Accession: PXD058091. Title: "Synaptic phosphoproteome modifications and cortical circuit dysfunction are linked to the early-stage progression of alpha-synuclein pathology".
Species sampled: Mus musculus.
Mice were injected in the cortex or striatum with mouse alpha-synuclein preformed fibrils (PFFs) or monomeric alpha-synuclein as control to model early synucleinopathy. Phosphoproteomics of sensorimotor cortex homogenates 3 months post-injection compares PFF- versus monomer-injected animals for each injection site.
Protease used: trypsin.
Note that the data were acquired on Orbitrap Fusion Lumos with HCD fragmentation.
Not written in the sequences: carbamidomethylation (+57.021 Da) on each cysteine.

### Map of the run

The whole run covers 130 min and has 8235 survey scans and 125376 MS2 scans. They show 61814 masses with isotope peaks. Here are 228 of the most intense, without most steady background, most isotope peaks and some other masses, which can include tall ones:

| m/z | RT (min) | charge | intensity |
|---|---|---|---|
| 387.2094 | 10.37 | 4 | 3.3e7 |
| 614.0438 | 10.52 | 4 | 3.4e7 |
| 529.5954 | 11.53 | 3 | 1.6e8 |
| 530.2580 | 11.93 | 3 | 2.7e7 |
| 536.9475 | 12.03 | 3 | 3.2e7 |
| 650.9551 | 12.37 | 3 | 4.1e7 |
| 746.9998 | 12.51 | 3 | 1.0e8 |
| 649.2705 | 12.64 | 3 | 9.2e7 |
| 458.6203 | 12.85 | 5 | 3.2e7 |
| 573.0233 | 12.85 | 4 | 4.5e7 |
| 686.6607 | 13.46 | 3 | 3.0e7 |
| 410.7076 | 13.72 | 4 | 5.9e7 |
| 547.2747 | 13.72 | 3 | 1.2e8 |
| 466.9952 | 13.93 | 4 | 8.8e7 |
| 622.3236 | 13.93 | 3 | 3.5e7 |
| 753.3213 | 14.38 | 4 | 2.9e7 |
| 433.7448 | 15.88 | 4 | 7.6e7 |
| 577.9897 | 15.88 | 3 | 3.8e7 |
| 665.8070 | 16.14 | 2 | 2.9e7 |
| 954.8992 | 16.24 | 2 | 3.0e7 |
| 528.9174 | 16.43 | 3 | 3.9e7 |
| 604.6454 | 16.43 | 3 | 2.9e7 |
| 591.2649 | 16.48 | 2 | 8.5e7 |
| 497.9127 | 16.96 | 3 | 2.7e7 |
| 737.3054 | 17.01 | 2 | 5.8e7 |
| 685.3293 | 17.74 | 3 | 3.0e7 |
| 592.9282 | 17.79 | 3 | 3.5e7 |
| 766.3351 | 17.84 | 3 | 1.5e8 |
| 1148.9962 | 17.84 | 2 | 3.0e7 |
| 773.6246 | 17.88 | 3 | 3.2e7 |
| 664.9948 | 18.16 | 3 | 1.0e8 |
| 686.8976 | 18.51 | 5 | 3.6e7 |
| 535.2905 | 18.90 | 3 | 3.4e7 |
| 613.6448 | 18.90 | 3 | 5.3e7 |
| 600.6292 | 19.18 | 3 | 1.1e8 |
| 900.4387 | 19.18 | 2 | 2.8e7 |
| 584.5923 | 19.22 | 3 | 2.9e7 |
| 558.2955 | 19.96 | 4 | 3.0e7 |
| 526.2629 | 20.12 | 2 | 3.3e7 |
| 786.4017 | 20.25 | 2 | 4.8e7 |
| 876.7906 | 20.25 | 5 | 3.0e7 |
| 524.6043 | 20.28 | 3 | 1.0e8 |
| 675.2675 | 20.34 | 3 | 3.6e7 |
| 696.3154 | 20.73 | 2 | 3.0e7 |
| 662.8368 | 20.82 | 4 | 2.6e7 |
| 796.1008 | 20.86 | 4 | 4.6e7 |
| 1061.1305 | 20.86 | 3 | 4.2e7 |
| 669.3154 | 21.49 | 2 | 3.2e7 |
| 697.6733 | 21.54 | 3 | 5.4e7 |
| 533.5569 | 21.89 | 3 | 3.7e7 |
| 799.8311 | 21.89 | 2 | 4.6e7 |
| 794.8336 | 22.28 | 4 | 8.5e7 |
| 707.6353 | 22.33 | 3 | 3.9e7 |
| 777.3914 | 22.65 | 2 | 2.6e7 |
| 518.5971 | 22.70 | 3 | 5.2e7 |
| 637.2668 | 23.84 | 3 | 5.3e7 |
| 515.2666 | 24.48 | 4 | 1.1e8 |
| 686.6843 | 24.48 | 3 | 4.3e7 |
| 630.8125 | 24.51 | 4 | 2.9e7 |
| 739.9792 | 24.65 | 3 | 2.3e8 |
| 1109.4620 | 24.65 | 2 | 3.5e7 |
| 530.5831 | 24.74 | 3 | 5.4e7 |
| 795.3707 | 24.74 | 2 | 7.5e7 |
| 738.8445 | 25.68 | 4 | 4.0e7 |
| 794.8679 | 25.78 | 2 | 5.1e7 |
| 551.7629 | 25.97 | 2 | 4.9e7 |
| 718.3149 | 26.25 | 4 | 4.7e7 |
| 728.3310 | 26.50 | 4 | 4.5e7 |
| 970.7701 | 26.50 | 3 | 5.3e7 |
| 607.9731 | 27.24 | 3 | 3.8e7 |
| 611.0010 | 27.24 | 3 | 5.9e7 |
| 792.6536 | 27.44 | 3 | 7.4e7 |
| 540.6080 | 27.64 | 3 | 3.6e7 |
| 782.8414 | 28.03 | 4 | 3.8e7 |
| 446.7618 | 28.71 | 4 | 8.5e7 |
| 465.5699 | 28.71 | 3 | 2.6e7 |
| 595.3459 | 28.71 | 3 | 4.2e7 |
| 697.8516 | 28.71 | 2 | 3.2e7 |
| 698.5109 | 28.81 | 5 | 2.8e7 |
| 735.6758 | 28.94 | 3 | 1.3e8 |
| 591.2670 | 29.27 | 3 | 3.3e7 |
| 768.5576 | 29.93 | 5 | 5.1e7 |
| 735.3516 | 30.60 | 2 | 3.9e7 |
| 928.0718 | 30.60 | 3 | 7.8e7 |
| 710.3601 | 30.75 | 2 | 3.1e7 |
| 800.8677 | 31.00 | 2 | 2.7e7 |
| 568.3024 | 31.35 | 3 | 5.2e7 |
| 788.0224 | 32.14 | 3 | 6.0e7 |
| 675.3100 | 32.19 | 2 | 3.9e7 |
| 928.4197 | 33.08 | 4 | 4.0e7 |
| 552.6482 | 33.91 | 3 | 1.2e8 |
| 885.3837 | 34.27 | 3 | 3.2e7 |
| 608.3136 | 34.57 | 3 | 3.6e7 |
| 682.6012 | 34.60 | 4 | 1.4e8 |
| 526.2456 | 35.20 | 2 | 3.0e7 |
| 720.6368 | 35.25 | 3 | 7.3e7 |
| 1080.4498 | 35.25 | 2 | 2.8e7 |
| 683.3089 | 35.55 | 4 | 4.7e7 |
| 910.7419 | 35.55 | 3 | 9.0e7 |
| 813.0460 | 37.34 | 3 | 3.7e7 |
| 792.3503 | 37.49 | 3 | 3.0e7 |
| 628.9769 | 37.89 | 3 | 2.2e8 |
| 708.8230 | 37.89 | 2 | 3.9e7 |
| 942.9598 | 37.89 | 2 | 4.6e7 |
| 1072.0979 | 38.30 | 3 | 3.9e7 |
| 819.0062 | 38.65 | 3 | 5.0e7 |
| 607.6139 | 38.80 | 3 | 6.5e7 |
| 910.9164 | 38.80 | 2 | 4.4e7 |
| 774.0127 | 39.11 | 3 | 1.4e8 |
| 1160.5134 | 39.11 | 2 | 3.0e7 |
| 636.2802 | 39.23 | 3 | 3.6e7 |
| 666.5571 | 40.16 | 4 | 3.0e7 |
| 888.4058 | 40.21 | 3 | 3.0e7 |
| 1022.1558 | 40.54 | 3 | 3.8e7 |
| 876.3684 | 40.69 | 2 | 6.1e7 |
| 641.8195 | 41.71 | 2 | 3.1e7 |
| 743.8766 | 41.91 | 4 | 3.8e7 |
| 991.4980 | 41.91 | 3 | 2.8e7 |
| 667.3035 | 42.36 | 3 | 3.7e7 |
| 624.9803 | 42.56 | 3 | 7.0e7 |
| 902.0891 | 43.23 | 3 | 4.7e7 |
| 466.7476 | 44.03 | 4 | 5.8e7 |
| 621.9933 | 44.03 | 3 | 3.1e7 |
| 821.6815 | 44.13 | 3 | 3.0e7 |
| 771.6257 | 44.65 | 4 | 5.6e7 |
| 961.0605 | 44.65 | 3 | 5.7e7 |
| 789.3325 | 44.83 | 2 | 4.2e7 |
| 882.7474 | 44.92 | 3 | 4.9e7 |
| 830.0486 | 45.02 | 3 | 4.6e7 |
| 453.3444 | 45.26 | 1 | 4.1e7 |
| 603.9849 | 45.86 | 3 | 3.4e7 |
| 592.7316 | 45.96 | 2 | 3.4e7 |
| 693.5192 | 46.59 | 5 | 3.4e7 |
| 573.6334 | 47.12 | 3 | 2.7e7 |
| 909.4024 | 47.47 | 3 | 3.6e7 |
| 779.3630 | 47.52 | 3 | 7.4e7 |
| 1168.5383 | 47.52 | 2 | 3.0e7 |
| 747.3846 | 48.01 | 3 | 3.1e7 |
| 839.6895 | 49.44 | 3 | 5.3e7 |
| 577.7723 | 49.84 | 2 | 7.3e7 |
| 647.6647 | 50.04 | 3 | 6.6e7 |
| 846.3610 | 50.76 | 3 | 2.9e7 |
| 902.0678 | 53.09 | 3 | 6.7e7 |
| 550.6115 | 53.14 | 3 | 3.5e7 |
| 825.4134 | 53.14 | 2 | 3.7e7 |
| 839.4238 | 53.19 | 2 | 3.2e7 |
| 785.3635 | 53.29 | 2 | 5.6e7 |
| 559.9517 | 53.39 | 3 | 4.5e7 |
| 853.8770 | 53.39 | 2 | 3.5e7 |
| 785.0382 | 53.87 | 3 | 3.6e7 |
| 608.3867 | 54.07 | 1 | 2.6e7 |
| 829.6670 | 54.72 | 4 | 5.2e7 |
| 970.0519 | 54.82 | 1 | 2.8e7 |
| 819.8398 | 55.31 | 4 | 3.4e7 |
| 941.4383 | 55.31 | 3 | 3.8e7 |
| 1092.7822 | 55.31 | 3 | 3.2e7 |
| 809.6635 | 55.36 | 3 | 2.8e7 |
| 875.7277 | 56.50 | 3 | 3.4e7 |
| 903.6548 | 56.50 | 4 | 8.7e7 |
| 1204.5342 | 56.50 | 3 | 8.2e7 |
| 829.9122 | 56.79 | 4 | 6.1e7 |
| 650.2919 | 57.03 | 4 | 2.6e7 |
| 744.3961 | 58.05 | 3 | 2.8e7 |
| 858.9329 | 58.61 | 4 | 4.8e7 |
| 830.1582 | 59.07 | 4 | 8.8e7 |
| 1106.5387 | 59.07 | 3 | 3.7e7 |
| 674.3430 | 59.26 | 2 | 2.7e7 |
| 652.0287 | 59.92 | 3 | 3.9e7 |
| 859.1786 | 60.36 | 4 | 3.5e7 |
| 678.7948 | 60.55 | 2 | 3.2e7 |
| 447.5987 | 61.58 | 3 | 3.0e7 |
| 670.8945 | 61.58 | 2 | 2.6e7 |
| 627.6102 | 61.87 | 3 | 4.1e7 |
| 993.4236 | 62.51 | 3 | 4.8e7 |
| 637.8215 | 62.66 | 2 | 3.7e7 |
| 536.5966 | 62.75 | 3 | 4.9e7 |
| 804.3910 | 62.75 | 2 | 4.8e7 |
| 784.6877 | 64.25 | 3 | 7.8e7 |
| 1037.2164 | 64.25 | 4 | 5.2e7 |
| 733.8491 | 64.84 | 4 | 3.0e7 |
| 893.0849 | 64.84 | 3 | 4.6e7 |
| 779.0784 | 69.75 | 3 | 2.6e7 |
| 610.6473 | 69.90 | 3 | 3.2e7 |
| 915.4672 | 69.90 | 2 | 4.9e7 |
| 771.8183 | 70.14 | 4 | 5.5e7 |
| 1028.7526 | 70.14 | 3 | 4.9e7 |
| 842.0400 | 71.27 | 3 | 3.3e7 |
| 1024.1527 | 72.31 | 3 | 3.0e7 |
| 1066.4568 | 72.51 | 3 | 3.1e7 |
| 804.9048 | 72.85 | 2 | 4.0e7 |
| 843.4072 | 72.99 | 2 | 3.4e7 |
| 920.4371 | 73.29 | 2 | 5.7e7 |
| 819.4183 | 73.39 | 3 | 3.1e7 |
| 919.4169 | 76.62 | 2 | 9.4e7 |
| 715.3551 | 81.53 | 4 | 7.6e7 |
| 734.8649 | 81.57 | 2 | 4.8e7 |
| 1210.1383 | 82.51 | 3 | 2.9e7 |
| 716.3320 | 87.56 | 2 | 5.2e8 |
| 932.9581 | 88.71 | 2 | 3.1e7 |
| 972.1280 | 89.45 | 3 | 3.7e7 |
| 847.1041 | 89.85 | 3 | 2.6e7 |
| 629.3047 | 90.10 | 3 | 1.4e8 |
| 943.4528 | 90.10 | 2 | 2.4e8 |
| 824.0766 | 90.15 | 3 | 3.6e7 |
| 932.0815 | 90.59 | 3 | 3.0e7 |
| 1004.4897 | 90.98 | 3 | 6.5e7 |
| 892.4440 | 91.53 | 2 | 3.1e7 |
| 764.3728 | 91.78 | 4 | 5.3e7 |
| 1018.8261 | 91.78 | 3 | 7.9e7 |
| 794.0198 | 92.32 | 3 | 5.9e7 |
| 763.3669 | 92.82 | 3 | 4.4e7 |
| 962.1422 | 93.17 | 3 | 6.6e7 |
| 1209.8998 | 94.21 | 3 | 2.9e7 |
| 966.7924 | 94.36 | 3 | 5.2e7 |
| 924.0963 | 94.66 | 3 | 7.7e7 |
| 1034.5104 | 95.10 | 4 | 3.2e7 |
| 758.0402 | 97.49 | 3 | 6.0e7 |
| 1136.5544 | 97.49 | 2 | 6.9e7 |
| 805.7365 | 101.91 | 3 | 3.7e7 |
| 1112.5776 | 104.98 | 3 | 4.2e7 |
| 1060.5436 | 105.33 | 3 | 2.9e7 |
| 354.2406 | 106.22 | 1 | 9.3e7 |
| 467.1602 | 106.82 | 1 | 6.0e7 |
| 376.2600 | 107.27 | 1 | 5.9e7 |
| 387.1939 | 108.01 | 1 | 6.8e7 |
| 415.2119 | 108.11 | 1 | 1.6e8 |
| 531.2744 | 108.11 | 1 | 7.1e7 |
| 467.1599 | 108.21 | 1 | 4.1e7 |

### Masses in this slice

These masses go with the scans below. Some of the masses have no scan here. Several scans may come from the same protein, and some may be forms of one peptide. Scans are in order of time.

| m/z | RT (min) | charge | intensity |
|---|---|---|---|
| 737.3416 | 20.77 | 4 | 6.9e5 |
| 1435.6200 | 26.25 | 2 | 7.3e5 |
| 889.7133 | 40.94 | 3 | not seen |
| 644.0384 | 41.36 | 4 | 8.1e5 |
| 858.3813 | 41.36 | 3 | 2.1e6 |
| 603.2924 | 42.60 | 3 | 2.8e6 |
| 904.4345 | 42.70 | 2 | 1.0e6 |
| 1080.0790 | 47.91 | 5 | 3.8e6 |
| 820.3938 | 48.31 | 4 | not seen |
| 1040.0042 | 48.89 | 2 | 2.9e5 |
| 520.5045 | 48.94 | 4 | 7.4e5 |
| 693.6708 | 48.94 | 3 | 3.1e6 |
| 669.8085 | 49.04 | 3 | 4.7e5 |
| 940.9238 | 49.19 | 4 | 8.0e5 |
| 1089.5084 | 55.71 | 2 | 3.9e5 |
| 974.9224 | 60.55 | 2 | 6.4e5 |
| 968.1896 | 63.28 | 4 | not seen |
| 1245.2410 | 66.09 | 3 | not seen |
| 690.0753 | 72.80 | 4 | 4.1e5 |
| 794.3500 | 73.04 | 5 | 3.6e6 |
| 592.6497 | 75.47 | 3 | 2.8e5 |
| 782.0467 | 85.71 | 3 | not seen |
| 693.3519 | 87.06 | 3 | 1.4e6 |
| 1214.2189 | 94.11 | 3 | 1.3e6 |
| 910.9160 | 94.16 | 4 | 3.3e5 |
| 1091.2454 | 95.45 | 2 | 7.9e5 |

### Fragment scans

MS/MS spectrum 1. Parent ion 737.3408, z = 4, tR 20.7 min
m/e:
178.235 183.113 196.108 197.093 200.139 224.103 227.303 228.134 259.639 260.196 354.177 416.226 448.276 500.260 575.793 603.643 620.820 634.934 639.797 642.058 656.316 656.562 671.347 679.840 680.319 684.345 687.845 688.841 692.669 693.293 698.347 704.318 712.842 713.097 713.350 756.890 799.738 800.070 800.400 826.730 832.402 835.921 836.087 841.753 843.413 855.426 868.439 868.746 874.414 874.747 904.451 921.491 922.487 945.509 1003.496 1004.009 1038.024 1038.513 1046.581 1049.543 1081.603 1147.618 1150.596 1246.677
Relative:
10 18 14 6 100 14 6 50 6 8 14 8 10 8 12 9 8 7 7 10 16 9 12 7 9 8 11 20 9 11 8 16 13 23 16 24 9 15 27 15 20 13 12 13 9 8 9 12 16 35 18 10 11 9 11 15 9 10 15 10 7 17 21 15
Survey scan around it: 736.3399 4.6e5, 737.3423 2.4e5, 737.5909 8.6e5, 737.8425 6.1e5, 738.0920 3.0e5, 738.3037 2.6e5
Annotated peaks: 200.139 is a2 | 228.134 is b2 | 800.400 is y14++ | 756.890 is y13++ | 713.097 is precursor-H3PO4++++ 13C | 1150.596 is y10 | 832.402 is y22+++ | 904.451 is y16++ | 713.350 is precursor-H3PO4++++ 13C2 | 354.177 is b4-H3PO4 | 835.921 is y15++ | 712.842 is precursor-H3PO4++++ | 575.793 is y10++ | 1003.496 is y18++ | 922.487 is y8 13C | 921.491 is y8 | 1049.543 is y9 | 448.276 is y4 | 1038.024 is y19-H3PO4++ | 260.196 is y2
Putative peptide: NLGS[Phospho]PPKS[Phospho]PTHASPQHTQTEKDSTLK
Estimated confidence: 98%
Protein: Bridge-like lipid transfer protein family member 3B (Bltp3b, A2RSJ4)

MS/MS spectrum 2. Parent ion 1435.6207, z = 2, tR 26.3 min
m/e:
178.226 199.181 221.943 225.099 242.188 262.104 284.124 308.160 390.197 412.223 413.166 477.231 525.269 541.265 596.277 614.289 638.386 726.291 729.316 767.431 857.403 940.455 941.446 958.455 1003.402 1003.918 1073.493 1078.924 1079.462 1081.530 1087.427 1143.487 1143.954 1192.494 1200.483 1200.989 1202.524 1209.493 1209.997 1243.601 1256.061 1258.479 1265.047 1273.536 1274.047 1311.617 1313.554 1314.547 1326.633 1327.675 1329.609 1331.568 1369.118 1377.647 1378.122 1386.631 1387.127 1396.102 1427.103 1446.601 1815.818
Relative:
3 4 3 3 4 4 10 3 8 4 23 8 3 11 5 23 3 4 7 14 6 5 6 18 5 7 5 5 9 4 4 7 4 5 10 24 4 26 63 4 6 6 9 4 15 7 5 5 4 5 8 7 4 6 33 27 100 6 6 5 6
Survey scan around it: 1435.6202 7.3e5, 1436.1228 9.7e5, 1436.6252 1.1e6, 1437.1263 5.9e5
Annotated peaks: 1209.997 is y21-H3PO4++ 13C | 1386.631 is precursor-H3PO4++ | 1209.493 is y21-H3PO4++ | 614.289 is y5 | 413.166 is PGEE internal | 958.455 is y8 | 767.431 is b7 | 284.124 is PGE internal | 390.197 is y3 | 477.231 is y4 | 729.316 is y6 | 1143.487 is b10-NH3 | 1331.568 is y11 | 1256.061 is b22-H3PO4++ | 941.446 is y8-NH3 | 857.403 is y7 | 1427.103 is precursor-NH3++ | 1258.479 is y21++ | 596.277 is y5-H2O | 1003.402 is y17-H3PO4++ | 1073.493 is y9 | 1314.547 is y11-NH3 | 940.455 is y8-H2O | 1313.554 is y11-H2O | 1446.601 is y12 | 199.181 is a2 | 262.104 is y2 | 1202.524 is y10 | 1369.118 is b23++ | 1273.536 is y22-H3PO4++ | 638.386 is b6
Putative peptide: LLKPGEEPS[Phospho]EYTDEEDTKDHSKQD
Estimated confidence: 60%
Also possible: LLKPGEEPSEYT[Phospho]DEEDTKDHSKQD (35%)
Protein: Membrane-associated progesterone receptor component 2 (Pgrmc2, Q80UU9)

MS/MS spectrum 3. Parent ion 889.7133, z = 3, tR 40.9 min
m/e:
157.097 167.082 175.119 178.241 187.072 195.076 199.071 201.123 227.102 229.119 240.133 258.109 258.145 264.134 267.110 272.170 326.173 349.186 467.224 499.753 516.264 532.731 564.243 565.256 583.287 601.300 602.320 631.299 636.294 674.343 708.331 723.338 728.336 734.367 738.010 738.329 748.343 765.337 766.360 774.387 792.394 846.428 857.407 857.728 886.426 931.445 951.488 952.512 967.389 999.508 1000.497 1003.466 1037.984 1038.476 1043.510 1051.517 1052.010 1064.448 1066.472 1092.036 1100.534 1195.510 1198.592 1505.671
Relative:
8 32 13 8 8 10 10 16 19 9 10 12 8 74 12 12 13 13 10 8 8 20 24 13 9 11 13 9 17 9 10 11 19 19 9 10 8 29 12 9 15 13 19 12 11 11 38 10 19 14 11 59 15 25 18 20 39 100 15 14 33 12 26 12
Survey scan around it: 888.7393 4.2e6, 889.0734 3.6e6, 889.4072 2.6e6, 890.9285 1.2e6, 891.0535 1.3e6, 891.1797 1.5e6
Annotated peaks: 1064.448 is y10 | 1003.466 is y18++ | 765.337 is y7 | 564.243 is b5-H3PO4 | 532.731 is y10++ | 967.389 is y9 | 636.294 is y6 | 201.123 is a2 | 1037.984 is y19-H3PO4++ | 349.186 is y3 | 175.119 is y1 | 565.256 is y5 | 1195.510 is y11 | 631.299 is b11-H3PO4++ | 229.119 is b2 | 774.387 is b7-H3PO4
Putative peptide: VEEHS[Phospho]PLERDSLMPSDEASESSR
Estimated confidence: 98%
Protein: Voltage-dependent L-type calcium channel subunit beta-3 (Cacnb3, P54285)

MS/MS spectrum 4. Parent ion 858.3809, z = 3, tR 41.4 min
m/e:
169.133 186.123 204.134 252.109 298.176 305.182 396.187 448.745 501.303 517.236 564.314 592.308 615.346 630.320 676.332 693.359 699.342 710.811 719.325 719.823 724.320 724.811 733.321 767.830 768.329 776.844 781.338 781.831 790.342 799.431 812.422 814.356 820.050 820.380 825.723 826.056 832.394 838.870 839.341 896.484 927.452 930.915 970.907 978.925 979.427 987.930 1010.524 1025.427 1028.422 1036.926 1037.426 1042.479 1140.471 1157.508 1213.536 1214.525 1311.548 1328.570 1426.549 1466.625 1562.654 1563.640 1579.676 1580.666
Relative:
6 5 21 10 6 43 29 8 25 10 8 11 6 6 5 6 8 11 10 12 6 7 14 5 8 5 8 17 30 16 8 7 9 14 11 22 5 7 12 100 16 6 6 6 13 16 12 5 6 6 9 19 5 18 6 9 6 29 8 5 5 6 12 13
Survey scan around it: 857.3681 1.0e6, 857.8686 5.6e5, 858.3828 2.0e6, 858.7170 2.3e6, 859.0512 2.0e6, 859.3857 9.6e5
Annotated peaks: 896.484 is y9 | 305.182 is y3 | 790.342 is b15-H3PO4++ | 1328.570 is b13-H3PO4 | 396.187 is NPPS internal | 501.303 is y5 | 826.056 is precursor-H3PO4+++ 13C | 204.134 is y2 | 1042.479 is b10-H3PO4 | 799.431 is y8 | 987.930 is b19-H3PO4++ | 927.452 is b9-H3PO4 | 733.321 is b14-H3PO4++ | 1580.666 is b15-H3PO4 13C | 1579.676 is b15-H3PO4 | 1010.524 is y10 | 592.308 is PPSNPV internal | 825.723 is precursor-H3PO4+++ | 252.109 is NH internal | 517.236 is b5 | 1037.426 is b19++ 13C | 1214.525 is b12-H3PO4 | 699.342 is b7-H3PO4 | 812.422 is b8-H3PO4 | 1426.549 is b13 | 448.745 is y9++ | 838.870 is b16-H3PO4++ | 930.915 is b18-H3PO4++ | 630.320 is b6 | 615.346 is y6 | 298.176 is PVT internal | 1036.926 is b19++ | 186.123 is y2-H2O | 1025.427 is b9
Putative peptide: DGSTRLS[Phospho]LDDDGNHNPPSNPVTGK
Estimated confidence: 90%
Also possible: DGS[Phospho]TRLSLDDDGNHNPPSNPVTGK (5%)
Protein: Bridge-like lipid transfer protein family member 3B (Bltp3b, A2RSJ4)

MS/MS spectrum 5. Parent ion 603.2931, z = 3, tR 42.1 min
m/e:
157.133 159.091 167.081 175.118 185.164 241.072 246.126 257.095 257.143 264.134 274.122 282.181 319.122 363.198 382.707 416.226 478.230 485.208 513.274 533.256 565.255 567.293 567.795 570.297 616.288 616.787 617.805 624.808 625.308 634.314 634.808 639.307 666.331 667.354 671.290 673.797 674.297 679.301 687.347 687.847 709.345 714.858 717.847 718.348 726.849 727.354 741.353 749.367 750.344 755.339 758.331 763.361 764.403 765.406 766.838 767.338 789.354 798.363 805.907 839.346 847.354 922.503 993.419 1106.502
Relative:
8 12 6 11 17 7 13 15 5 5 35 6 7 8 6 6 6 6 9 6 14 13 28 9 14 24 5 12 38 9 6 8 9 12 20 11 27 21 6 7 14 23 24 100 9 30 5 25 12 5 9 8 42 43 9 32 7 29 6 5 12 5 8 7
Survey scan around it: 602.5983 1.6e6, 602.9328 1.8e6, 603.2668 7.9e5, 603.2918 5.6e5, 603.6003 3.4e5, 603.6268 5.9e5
Annotated peaks: 798.363 is y14++ | 749.367 is y14-H3PO4++ | 714.858 is y13++ | 679.301 is y6 | 185.164 is a2 | 565.255 is y5 | 750.344 is y7 | 175.118 is y1 | 666.331 is y12++ | 363.198 is y3 | 993.419 is y9 | 1106.502 is y10 | 789.354 is y14-H2O++ | 282.181 is b3-H3PO4 | 478.230 is y4 | 805.907 is y15-H3PO4++ | 617.805 is y11++
Putative peptide: VLS[Phospho]PPKLNEANSDTSR
Estimated confidence: 99%
Protein: Ran-binding protein 3 (Ranbp3, Q9CT10)

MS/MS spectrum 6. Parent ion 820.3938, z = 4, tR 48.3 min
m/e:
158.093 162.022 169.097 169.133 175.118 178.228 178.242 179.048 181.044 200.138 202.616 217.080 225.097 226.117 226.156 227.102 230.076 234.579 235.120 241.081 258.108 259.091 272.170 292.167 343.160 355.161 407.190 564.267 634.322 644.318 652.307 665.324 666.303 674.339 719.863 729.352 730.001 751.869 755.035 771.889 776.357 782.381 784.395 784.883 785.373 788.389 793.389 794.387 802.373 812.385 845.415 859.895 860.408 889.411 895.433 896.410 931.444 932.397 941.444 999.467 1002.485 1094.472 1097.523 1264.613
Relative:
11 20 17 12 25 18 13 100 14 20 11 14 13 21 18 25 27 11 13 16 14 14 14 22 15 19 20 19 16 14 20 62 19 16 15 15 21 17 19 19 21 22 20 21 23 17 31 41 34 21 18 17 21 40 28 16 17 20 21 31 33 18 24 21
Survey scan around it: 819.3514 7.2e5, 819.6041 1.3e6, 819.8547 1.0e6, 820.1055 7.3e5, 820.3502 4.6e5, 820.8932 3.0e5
Annotated peaks: 665.324 is y6 | 889.411 is y8 | 802.373 is y7 | 1002.485 is y9 | 175.118 is y1 | 292.167 is b2 | 941.444 is y17++ | 1264.613 is b11-H2O | 407.190 is b3 | 564.267 is y5 | 634.322 is b5 | 343.160 is DNI internal | 158.093 is y1-NH3
Putative peptide: YKDNIIATS[Phospho]PVDSNHQQATLLSHTSSSQR
Estimated confidence: 70%
Also possible: YKDNIIAT[Phospho]SPVDSNHQQATLLSHTSSSQR (10%)
Protein: Astrotactin-1 (Astn1, Q61137)

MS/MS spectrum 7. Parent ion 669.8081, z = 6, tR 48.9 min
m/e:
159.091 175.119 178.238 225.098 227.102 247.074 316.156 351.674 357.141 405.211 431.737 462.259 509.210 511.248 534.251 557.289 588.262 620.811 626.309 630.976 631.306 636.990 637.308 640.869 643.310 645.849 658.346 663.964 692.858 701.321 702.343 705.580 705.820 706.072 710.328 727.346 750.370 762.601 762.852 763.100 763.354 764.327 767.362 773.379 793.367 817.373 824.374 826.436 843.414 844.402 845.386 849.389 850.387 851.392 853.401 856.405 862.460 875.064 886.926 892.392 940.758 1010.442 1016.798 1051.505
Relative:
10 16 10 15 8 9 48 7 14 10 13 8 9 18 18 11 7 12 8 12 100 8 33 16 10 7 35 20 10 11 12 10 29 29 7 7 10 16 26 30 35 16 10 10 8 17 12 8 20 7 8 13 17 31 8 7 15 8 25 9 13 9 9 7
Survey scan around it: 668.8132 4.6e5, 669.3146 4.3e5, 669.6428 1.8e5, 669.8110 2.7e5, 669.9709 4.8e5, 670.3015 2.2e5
Annotated peaks: 631.306 is b6 | 843.414 is y13++ | 534.251 is b5 | 175.119 is y1 | 702.343 is b7 | 773.379 is b8
Putative peptide: [Acetyl]-AGYLSPAAYMYVEEQEY[Phospho]LQAYEDVLERYKDER
Estimated confidence: 25%
Also possible: [Acetyl]-AGYLSPAAY[Phospho]MYVEEQEYLQAYEDVLERYKDER (15%); [Acetyl]-AGYLSPAAYMY[Phospho]VEEQEYLQAYEDVLERYKDER (15%)
Protein: Dystonin (Dst, Q91ZU6), if the peptide is right

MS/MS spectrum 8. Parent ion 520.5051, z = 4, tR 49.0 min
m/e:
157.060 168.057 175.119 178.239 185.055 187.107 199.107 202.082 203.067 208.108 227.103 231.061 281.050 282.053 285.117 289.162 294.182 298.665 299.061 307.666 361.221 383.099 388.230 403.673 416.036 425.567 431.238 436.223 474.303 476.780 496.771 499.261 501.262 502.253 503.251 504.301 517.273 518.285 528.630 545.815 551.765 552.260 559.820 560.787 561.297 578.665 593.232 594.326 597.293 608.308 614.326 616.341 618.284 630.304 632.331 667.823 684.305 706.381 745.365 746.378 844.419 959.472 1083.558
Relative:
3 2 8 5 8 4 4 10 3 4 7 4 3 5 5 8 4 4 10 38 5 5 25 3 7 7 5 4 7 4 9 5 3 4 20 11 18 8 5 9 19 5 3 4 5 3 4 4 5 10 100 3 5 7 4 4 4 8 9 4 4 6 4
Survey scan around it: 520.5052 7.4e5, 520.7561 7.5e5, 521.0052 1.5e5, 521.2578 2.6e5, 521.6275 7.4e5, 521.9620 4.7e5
Annotated peaks: 614.326 is y5 | 307.666 is y5++ | 388.230 is y3 | 551.765 is b10-H2O++ | 517.273 is y4 | 202.082 is b2 | 745.365 is y6 | 175.119 is y1 | 185.055 is b2-NH3 | 289.162 is y2 | 630.304 is y11++ | 227.103 is PE internal | 618.284 is b11++ | 285.117 is b3-H3PO4 | 383.099 is b3 | 499.261 is y4-H2O | 552.260 is b10-NH3++ | 597.293 is y5-NH3 | 667.823 is b12++ | 593.232 is b5 | 199.107 is PE-CO internal
Putative peptide: SNT[Phospho]PIKVDGKDVMPEVNR
Estimated confidence: 95%
Protein: Glucose-6-phosphate isomerase (Gpi, P06745)

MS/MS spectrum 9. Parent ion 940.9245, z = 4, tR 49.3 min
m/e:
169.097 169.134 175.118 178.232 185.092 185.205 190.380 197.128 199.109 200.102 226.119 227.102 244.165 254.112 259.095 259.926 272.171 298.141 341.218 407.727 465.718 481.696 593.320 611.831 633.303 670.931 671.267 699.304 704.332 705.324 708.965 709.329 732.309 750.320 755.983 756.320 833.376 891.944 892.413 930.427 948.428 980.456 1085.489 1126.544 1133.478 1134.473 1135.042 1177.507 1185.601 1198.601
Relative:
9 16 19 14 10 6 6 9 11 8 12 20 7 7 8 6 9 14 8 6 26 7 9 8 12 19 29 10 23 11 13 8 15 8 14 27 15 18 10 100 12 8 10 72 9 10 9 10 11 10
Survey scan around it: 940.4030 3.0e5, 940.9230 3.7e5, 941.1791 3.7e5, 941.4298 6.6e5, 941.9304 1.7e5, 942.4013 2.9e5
Annotated peaks: 930.427 is y10 | 1126.544 is y12 | 671.267 is b19+++ 13C | 756.320 is b22+++ 13C | 465.718 is y10++ | 704.332 is y8 | 227.102 is PE internal | 175.118 is y1 | 670.931 is b19+++ | 169.134 is PV-CO internal | 732.309 is b21+++ | 833.376 is y9 | 298.141 is APE internal | 755.983 is b22+++ | 226.119 is PQ internal | 633.303 is y7 | 199.109 is PE-CO internal | 185.092 is b2 | 699.304 is b8-H3PO4 | 1133.478 is b22++ | 169.097 is AP internal | 197.128 is PV internal | 200.102 is AQ internal | 254.112 is b3-H2O
Putative peptide: SPSSS[Phospho]PSSSAPEPQHSEHNLAAVAQAPVPEATGGAGDR
Estimated confidence: 30%
Also possible: SPS[Phospho]SSPSSSAPEPQHSEHNLAAVAQAPVPEATGGAGDR (10%); SPSSSPS[Phospho]SSAPEPQHSEHNLAAVAQAPVPEATGGAGDR (10%); SPSSSPSSS[Phospho]APEPQHSEHNLAAVAQAPVPEATGGAGDR (10%)
Protein: Rho family-interacting cell polarization regulator 1 (Ripor1, Q68FE6), if the peptide is right

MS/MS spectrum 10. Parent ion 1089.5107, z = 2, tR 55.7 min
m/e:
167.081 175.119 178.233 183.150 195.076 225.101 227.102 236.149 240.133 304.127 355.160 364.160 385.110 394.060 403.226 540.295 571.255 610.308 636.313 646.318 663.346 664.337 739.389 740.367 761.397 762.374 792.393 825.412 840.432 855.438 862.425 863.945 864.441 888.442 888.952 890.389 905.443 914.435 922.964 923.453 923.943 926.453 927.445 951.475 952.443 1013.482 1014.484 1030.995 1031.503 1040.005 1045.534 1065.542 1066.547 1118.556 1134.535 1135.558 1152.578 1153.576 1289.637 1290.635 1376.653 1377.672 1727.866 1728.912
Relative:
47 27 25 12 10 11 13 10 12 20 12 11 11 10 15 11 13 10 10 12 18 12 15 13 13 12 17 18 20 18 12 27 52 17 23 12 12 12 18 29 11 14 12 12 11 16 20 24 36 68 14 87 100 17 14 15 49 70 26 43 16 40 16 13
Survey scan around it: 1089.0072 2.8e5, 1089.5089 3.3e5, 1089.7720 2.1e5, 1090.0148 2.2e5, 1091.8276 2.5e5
Annotated peaks: none
Putative peptide: no confident match

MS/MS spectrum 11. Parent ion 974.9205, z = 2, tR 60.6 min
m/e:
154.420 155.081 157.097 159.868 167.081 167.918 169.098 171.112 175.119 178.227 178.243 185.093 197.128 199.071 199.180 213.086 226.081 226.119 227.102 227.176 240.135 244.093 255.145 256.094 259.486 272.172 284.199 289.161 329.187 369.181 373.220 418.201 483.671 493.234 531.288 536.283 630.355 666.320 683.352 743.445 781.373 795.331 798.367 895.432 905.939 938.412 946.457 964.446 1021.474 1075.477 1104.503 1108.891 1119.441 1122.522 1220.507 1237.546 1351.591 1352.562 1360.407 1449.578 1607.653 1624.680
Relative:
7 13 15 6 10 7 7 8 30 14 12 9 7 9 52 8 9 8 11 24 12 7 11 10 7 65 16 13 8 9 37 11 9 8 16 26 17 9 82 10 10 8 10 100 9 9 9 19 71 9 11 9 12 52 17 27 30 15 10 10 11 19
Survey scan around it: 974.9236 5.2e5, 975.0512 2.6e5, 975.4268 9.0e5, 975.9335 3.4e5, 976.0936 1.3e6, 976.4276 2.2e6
Annotated peaks: 895.432 is y7 | 683.352 is y5 | 1021.474 is y9-H3PO4 | 272.172 is y2 | 1122.522 is y10-H3PO4 | 199.180 is a2 | 373.220 is y3 | 175.119 is y1 | 1351.591 is y12-H3PO4 | 1237.546 is y11-H3PO4 | 536.283 is y4 | 227.176 is b2 | 964.446 is y8-H3PO4 | 1624.680 is y15-H3PO4 | 1220.507 is y10 | 284.199 is b3 | 1119.441 is y9 | 255.145 is y2-NH3 | 1449.578 is y12 | 666.320 is y5-NH3 | 226.081 is EN-H2O internal | 185.093 is PD-CO internal | 171.112 is LG internal | 213.086 is PD internal | 244.093 is EN internal
Putative peptide: LLGSENDTGS[Phospho]PDFYTPR
Estimated confidence: 99%
Protein: FERM domain-containing protein 4A (Frmd4a, Q8BIE6)

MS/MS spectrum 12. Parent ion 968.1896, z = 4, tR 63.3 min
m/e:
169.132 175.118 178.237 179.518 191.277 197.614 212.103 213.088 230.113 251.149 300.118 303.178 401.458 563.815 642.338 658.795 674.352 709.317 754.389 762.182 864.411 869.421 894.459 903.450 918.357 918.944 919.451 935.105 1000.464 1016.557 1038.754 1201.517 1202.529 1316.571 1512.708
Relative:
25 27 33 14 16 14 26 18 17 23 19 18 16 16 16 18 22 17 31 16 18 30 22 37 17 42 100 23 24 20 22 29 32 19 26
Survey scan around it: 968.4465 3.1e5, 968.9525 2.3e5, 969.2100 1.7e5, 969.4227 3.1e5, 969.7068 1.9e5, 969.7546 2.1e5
Annotated peaks: 1202.529 is y10 13C | 754.389 is y6 | 869.421 is y7 | 1201.517 is y10 | 175.118 is y1 | 1512.708 is y13 | 1000.464 is y8 | 1316.571 is y11 | 300.118 is b3 | 658.795 is y11++ | 303.178 is y2
Putative peptide: SPDPNPVMTDT[Phospho]PIPRNSQDITPVDNSMDSNIHQR via the M+1 peak
Estimated confidence: 40%
Also possible: SPDPNPVMTDTPIPRNSQDIT[Phospho]PVDNSMDSNIHQR via the M+1 peak (25%); SPDPNPVMTDTPIPRNS[Phospho]QDITPVDNSMDSNIHQR via the M+1 peak (10%); SPDPNPVMT[Phospho]DTPIPRNSQDITPVDNSMDSNIHQR via the M+1 peak (10%)
Protein: Neogenin (Neo1, P97798), if the peptide is right

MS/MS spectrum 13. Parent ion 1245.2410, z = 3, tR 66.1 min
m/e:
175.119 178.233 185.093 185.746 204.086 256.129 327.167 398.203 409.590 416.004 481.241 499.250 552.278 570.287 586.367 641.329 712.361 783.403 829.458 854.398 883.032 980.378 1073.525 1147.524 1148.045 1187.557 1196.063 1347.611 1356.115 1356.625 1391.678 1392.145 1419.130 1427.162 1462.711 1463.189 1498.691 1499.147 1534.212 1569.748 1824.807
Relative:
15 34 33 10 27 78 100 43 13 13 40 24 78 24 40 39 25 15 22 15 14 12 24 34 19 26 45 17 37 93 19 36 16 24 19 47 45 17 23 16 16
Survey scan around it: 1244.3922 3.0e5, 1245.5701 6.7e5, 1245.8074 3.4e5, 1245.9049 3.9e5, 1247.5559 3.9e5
Annotated peaks: 327.167 is b4 | 1356.625 is y26-H3PO4++ 13C | 256.129 is b3 | 552.278 is b7-H2O | 398.203 is b5 | 481.241 is b6-H2O | 586.367 is y5 | 641.329 is b8 | 1356.115 is y26-H3PO4++ | 185.093 is b2 | 1187.557 is y21++ | 712.361 is b9 | 499.250 is b6 | 1427.162 is y28-H3PO4++ | 570.287 is b7 | 1073.525 is y9 | 829.458 is y7 | 783.403 is b10 | 175.119 is y1
Putative peptide: [Acetyl]-AAAAATAAAAAAPS[Phospho]GGGGGGEEERLEEKSEDQDLQGLR
Estimated confidence: 65%
Also possible: [Acetyl]-AAAAATAAAAAAPSGGGGGGEEERLEEKS[Phospho]EDQDLQGLR (20%)
Protein: Isoform B of Methyl-CpG-binding protein 2 (Mecp2, Q9Z2D6-2) (or a close relative)

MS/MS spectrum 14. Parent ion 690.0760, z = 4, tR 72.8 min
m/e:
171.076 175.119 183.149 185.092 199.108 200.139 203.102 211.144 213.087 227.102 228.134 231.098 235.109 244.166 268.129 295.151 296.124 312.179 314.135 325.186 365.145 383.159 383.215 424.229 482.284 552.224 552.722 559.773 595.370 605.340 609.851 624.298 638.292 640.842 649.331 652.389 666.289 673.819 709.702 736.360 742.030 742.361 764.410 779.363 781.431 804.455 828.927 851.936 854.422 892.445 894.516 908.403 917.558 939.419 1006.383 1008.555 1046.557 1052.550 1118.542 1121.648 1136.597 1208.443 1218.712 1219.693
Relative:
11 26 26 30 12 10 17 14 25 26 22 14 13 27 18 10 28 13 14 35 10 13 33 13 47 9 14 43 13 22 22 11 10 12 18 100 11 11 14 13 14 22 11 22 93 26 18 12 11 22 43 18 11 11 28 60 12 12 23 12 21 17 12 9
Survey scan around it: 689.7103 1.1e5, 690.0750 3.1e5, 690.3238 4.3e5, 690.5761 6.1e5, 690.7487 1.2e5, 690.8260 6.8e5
Annotated peaks: 652.389 is y6 | 781.431 is y7 | 1008.555 is y9 | 482.284 is y4 | 894.516 is y8 | 325.186 is PLN internal | 383.215 is y3 | 185.092 is PS internal | 175.119 is y1 | 227.102 is PE internal | 183.149 is PL-CO internal | 213.087 is b2-H2O | 609.851 is y11++ | 742.361 is y19+++ 13C | 228.134 is LN internal | 203.102 is a2 | 231.098 is b2 | 314.135 is b3-H2O | 742.030 is y19+++ | 211.144 is PL internal | 312.179 is y2 | 595.370 is y5 | 199.108 is PE-CO internal | 1121.648 is y10 | 851.936 is y15++ | 764.410 is y7-NH3 | 200.139 is LN-CO internal | 295.151 is y2-NH3
Putative peptide: ETTSDPSRT[Phospho]PEEEPLNLEGLVAHR
Estimated confidence: 40%
Also possible: ETTSDPS[Phospho]RTPEEEPLNLEGLVAHR (30%); ETTS[Phospho]DPSRTPEEEPLNLEGLVAHR (15%); ETT[Phospho]SDPSRTPEEEPLNLEGLVAHR (10%)
Protein: Tensin-1 (Tns1, E9Q0S6)

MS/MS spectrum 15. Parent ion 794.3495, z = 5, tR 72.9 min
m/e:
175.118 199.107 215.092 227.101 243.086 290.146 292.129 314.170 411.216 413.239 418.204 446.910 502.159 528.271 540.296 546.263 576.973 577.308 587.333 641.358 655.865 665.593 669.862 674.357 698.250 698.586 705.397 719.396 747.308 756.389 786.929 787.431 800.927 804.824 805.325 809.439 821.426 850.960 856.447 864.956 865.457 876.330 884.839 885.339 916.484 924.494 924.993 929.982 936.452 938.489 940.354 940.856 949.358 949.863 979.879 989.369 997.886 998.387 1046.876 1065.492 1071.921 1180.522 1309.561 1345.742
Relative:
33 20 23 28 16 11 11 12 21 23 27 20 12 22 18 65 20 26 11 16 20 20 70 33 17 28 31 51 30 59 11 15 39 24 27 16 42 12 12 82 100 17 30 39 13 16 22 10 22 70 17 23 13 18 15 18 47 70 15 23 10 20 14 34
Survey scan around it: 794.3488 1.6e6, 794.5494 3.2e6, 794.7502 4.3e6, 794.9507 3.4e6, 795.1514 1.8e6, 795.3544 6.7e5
Annotated peaks: 175.118 is y1 | 1180.522 is y9 | 949.863 is y15-NH3++ | 1309.561 is y10
Putative peptide: VS[Phospho]TAGSEGDRPEQPFIVLSQEEYGEHHSSIM[Oxidation]HCR via the M+2 peak
Estimated confidence: 15%
Also possible: VSTAGSEGDRPEQPFIVLSQEEY[Phospho]GEHHSSIM[Oxidation]HCR via the M+2 peak (10%); VSTAGS[Phospho]EGDRPEQPFIVLSQEEYGEHHSSIM[Oxidation]HCR via the M+2 peak (5%); VST[Phospho]AGSEGDRPEQPFIVLSQEEYGEHHSSIM[Oxidation]HCR via the M+2 peak (5%)
Protein: WD repeat-containing protein 91 (Wdr91, Q7TMQ7), if the peptide is right

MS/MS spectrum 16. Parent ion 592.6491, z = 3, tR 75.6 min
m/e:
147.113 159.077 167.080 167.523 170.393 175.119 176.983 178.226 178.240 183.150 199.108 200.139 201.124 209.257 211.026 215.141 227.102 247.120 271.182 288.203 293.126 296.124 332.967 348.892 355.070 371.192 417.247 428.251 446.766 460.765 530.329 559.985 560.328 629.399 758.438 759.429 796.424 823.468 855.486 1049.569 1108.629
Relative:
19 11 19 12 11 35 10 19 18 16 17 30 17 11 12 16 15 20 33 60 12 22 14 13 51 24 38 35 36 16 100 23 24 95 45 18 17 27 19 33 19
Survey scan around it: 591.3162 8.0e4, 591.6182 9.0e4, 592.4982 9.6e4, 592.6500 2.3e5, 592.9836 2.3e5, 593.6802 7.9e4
Annotated peaks: 530.329 is y4 | 629.399 is y5 | 288.203 is y2 | 758.438 is y6 | 417.247 is y3 | 428.251 is y7++ | 175.119 is y1 | 1049.569 is b10-H3PO4 | 200.139 is b2 | 823.468 is b8-H3PO4 | 371.192 is LEQ internal | 559.985 is precursor-H3PO4+++ | 855.486 is y7 | 1108.629 is y10-H3PO4 | 199.108 is PE-CO internal | 460.765 is b9-H3PO4++ | 227.102 is PE internal
Putative peptide: AKLEQALS[Phospho]PEVLELR
Estimated confidence: 99%
Protein: BolA-like protein 1 (Bola1, Q9D8S9)

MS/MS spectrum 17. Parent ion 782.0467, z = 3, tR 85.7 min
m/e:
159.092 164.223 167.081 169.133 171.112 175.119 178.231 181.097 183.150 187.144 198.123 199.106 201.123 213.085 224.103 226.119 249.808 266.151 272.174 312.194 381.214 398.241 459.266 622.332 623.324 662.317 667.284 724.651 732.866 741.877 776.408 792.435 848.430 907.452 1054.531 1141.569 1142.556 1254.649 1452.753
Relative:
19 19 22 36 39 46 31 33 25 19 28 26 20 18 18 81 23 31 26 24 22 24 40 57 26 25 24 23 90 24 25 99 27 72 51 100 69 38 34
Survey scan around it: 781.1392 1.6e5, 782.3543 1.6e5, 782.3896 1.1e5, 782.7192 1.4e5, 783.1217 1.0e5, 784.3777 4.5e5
Annotated peaks: 1141.569 is y10 | 792.435 is y7 | 907.452 is y8 | 622.332 is y5 | 1054.531 is y9 | 175.119 is y1 | 459.266 is y4 | 1254.649 is y11 | 1452.753 is y13 | 667.284 is b6 | 312.194 is PTI internal
Putative peptide: NS[Phospho]SKGLPQPTISFDGIYANVR
Estimated confidence: 50%
Also possible: NSS[Phospho]KGLPQPTISFDGIYANVR (40%)
Protein: Ataxin-2 (Atxn2, O70305)

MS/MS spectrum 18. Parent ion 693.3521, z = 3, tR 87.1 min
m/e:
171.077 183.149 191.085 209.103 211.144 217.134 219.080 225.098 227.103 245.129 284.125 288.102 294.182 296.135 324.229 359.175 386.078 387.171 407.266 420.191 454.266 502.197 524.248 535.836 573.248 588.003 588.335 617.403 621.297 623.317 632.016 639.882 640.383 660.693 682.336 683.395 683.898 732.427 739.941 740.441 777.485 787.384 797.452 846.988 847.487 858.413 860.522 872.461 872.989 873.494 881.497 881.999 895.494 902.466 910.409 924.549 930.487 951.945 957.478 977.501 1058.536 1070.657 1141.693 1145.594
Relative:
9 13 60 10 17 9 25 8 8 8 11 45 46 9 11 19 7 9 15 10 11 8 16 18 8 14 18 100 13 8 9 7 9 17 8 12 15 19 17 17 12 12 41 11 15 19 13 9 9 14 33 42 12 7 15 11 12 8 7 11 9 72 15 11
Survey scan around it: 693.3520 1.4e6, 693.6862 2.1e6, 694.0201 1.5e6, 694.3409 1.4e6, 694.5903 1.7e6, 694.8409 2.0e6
Annotated peaks: 617.403 is y5 | 1070.657 is y9 | 191.085 is a2 | 294.182 is y2 | 288.102 is b3-H3PO4 | 881.999 is y16-H3PO4++ 13C | 797.452 is y14++ | 881.497 is y16-H3PO4++ | 219.080 is b2 | 732.427 is y6 | 535.836 is y9++ | 740.441 is y13++ 13C | 660.693 is precursor-H3PO4+++ | 211.144 is PL internal | 739.941 is y13++ | 407.266 is y3 | 683.898 is y12++ 13C | 1141.693 is y10 | 910.409 is b9-H3PO4 | 847.487 is y15++ 13C | 860.522 is y7 | 183.149 is PL-CO internal | 930.487 is y16++ | 683.395 is y12++ | 846.988 is y15++ | 324.229 is PLL internal | 454.266 is PLKD internal | 209.103 is HA internal | 420.191 is b8-H3PO4++ | 296.135 is SHA internal | 640.383 is y11++ 13C | 387.171 is b4-H3PO4 | 682.336 is b13-H3PO4++ | 502.197 is b5-H3PO4 | 225.098 is SH internal | 639.882 is y11++ | 386.078 is b3
Putative peptide: SMS[Phospho]VDLSHAPLKDPLLFK
Estimated confidence: 99%
Protein: Bridge-like lipid transfer protein family member 3B (Bltp3b, A2RSJ4)

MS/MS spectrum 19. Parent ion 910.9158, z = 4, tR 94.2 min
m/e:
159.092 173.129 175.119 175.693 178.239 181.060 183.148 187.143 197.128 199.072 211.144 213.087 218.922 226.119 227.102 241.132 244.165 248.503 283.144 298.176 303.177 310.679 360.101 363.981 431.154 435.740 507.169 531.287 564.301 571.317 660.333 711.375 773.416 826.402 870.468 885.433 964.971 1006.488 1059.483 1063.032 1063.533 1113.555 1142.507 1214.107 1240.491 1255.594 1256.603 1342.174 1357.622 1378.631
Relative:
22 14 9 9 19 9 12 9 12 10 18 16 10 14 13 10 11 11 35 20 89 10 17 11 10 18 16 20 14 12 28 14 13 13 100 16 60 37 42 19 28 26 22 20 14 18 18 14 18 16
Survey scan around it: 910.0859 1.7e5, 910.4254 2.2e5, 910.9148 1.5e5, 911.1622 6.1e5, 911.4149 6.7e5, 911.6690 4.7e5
Annotated peaks: 870.468 is y7 | 303.177 is y2 | 964.971 is y16++ | 1006.488 is y17-H3PO4++ | 283.144 is a2 | 660.333 is y5 | 1063.533 is y18-H3PO4++ 13C | 1113.555 is y19-H3PO4++ | 531.287 is y4 | 1063.032 is y18-H3PO4++ | 435.740 is y7++ | 211.144 is PL internal | 360.101 is DDE internal | 213.087 is PD internal | 507.169 is FDDE internal | 773.416 is y6 | 183.148 is PL-CO internal | 175.119 is y1
Putative peptide: YFDDEFTAQSITIT[Phospho]PPDRYDSLDPLELDQR
Estimated confidence: 90%
Protein: RAC-beta serine/threonine-protein kinase (Akt2, Q60823)

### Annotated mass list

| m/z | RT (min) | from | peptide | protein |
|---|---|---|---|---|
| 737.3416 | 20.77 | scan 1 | NLGS[Phospho]PPKS[Phospho]PTHASPQHTQTEKDSTLK | Bltp3b |
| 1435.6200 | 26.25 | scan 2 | LLKPGEEPS[Phospho]EYTDEEDTKDHSKQD (site uncertain) | Pgrmc2 |
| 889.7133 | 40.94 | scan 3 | VEEHS[Phospho]PLERDSLMPSDEASESSR | Cacnb3 |
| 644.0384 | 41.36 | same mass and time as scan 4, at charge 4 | DGSTRLS[Phospho]LDDDGNHNPPSNPVTGK (site uncertain) | Bltp3b |
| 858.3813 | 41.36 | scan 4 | DGSTRLS[Phospho]LDDDGNHNPPSNPVTGK (site uncertain) | Bltp3b |
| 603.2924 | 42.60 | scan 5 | VLS[Phospho]PPKLNEANSDTSR | Ranbp3 |
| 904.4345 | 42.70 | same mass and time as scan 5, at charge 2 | VLS[Phospho]PPKLNEANSDTSR | Ranbp3 |
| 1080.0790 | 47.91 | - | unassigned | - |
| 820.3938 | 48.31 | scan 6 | YKDNIIATS[Phospho]PVDSNHQQATLLSHTSSSQR (site uncertain) | Astn1 |
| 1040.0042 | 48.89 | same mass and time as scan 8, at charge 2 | SNT[Phospho]PIKVDGKDVMPEVNR | Gpi |
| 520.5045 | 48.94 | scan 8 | SNT[Phospho]PIKVDGKDVMPEVNR | Gpi |
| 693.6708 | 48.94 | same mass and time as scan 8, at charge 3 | SNT[Phospho]PIKVDGKDVMPEVNR | Gpi |
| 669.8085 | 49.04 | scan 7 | [Acetyl]-AGYLSPAAYMYVEEQEY[Phospho]LQAYEDVLERYKDER (only a guess) | Dst, if the peptide is right |
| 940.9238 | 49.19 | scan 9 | SPSSS[Phospho]PSSSAPEPQHSEHNLAAVAQAPVPEATGGAGDR (only a guess) | Ripor1, if the peptide is right |
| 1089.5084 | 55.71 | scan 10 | unassigned | - |
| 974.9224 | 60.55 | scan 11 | LLGSENDTGS[Phospho]PDFYTPR | Frmd4a |
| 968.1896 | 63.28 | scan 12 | SPDPNPVMTDT[Phospho]PIPRNSQDITPVDNSMDSNIHQR via the M+1 peak (only a guess) | Neo1, if the peptide is right |
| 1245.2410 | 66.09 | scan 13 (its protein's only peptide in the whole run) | [Acetyl]-AAAAATAAAAAAPS[Phospho]GGGGGGEEERLEEKSEDQDLQGLR (site uncertain) | Mecp2 (or a close relative) (rests on one peptide) |
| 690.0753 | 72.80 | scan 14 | ETTSDPSRT[Phospho]PEEEPLNLEGLVAHR (site uncertain) | Tns1 |
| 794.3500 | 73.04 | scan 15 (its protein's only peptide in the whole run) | VS[Phospho]TAGSEGDRPEQPFIVLSQEEYGEHHSSIM[Oxidation]HCR via the M+2 peak (only a guess) | Wdr91, if the peptide is right (rests on one peptide) |
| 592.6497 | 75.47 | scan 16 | AKLEQALS[Phospho]PEVLELR | Bola1 |
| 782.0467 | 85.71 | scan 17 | NS[Phospho]SKGLPQPTISFDGIYANVR (site uncertain) | Atxn2 |
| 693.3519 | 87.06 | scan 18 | SMS[Phospho]VDLSHAPLKDPLLFK | Bltp3b |
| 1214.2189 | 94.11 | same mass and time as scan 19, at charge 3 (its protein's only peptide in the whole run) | YFDDEFTAQSITIT[Phospho]PPDRYDSLDPLELDQR | Akt2 (rests on one peptide) |
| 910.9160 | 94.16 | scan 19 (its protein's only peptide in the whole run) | YFDDEFTAQSITIT[Phospho]PPDRYDSLDPLELDQR | Akt2 (rests on one peptide) |
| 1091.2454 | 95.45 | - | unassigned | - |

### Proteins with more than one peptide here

- Scans 1, 4 and 18: 3 peptides of Bridge-like lipid transfer protein family member 3B (Bltp3b, A2RSJ4). These scans cover residues 411-436, 932-949 and 1014-1037 of its 1457 residues.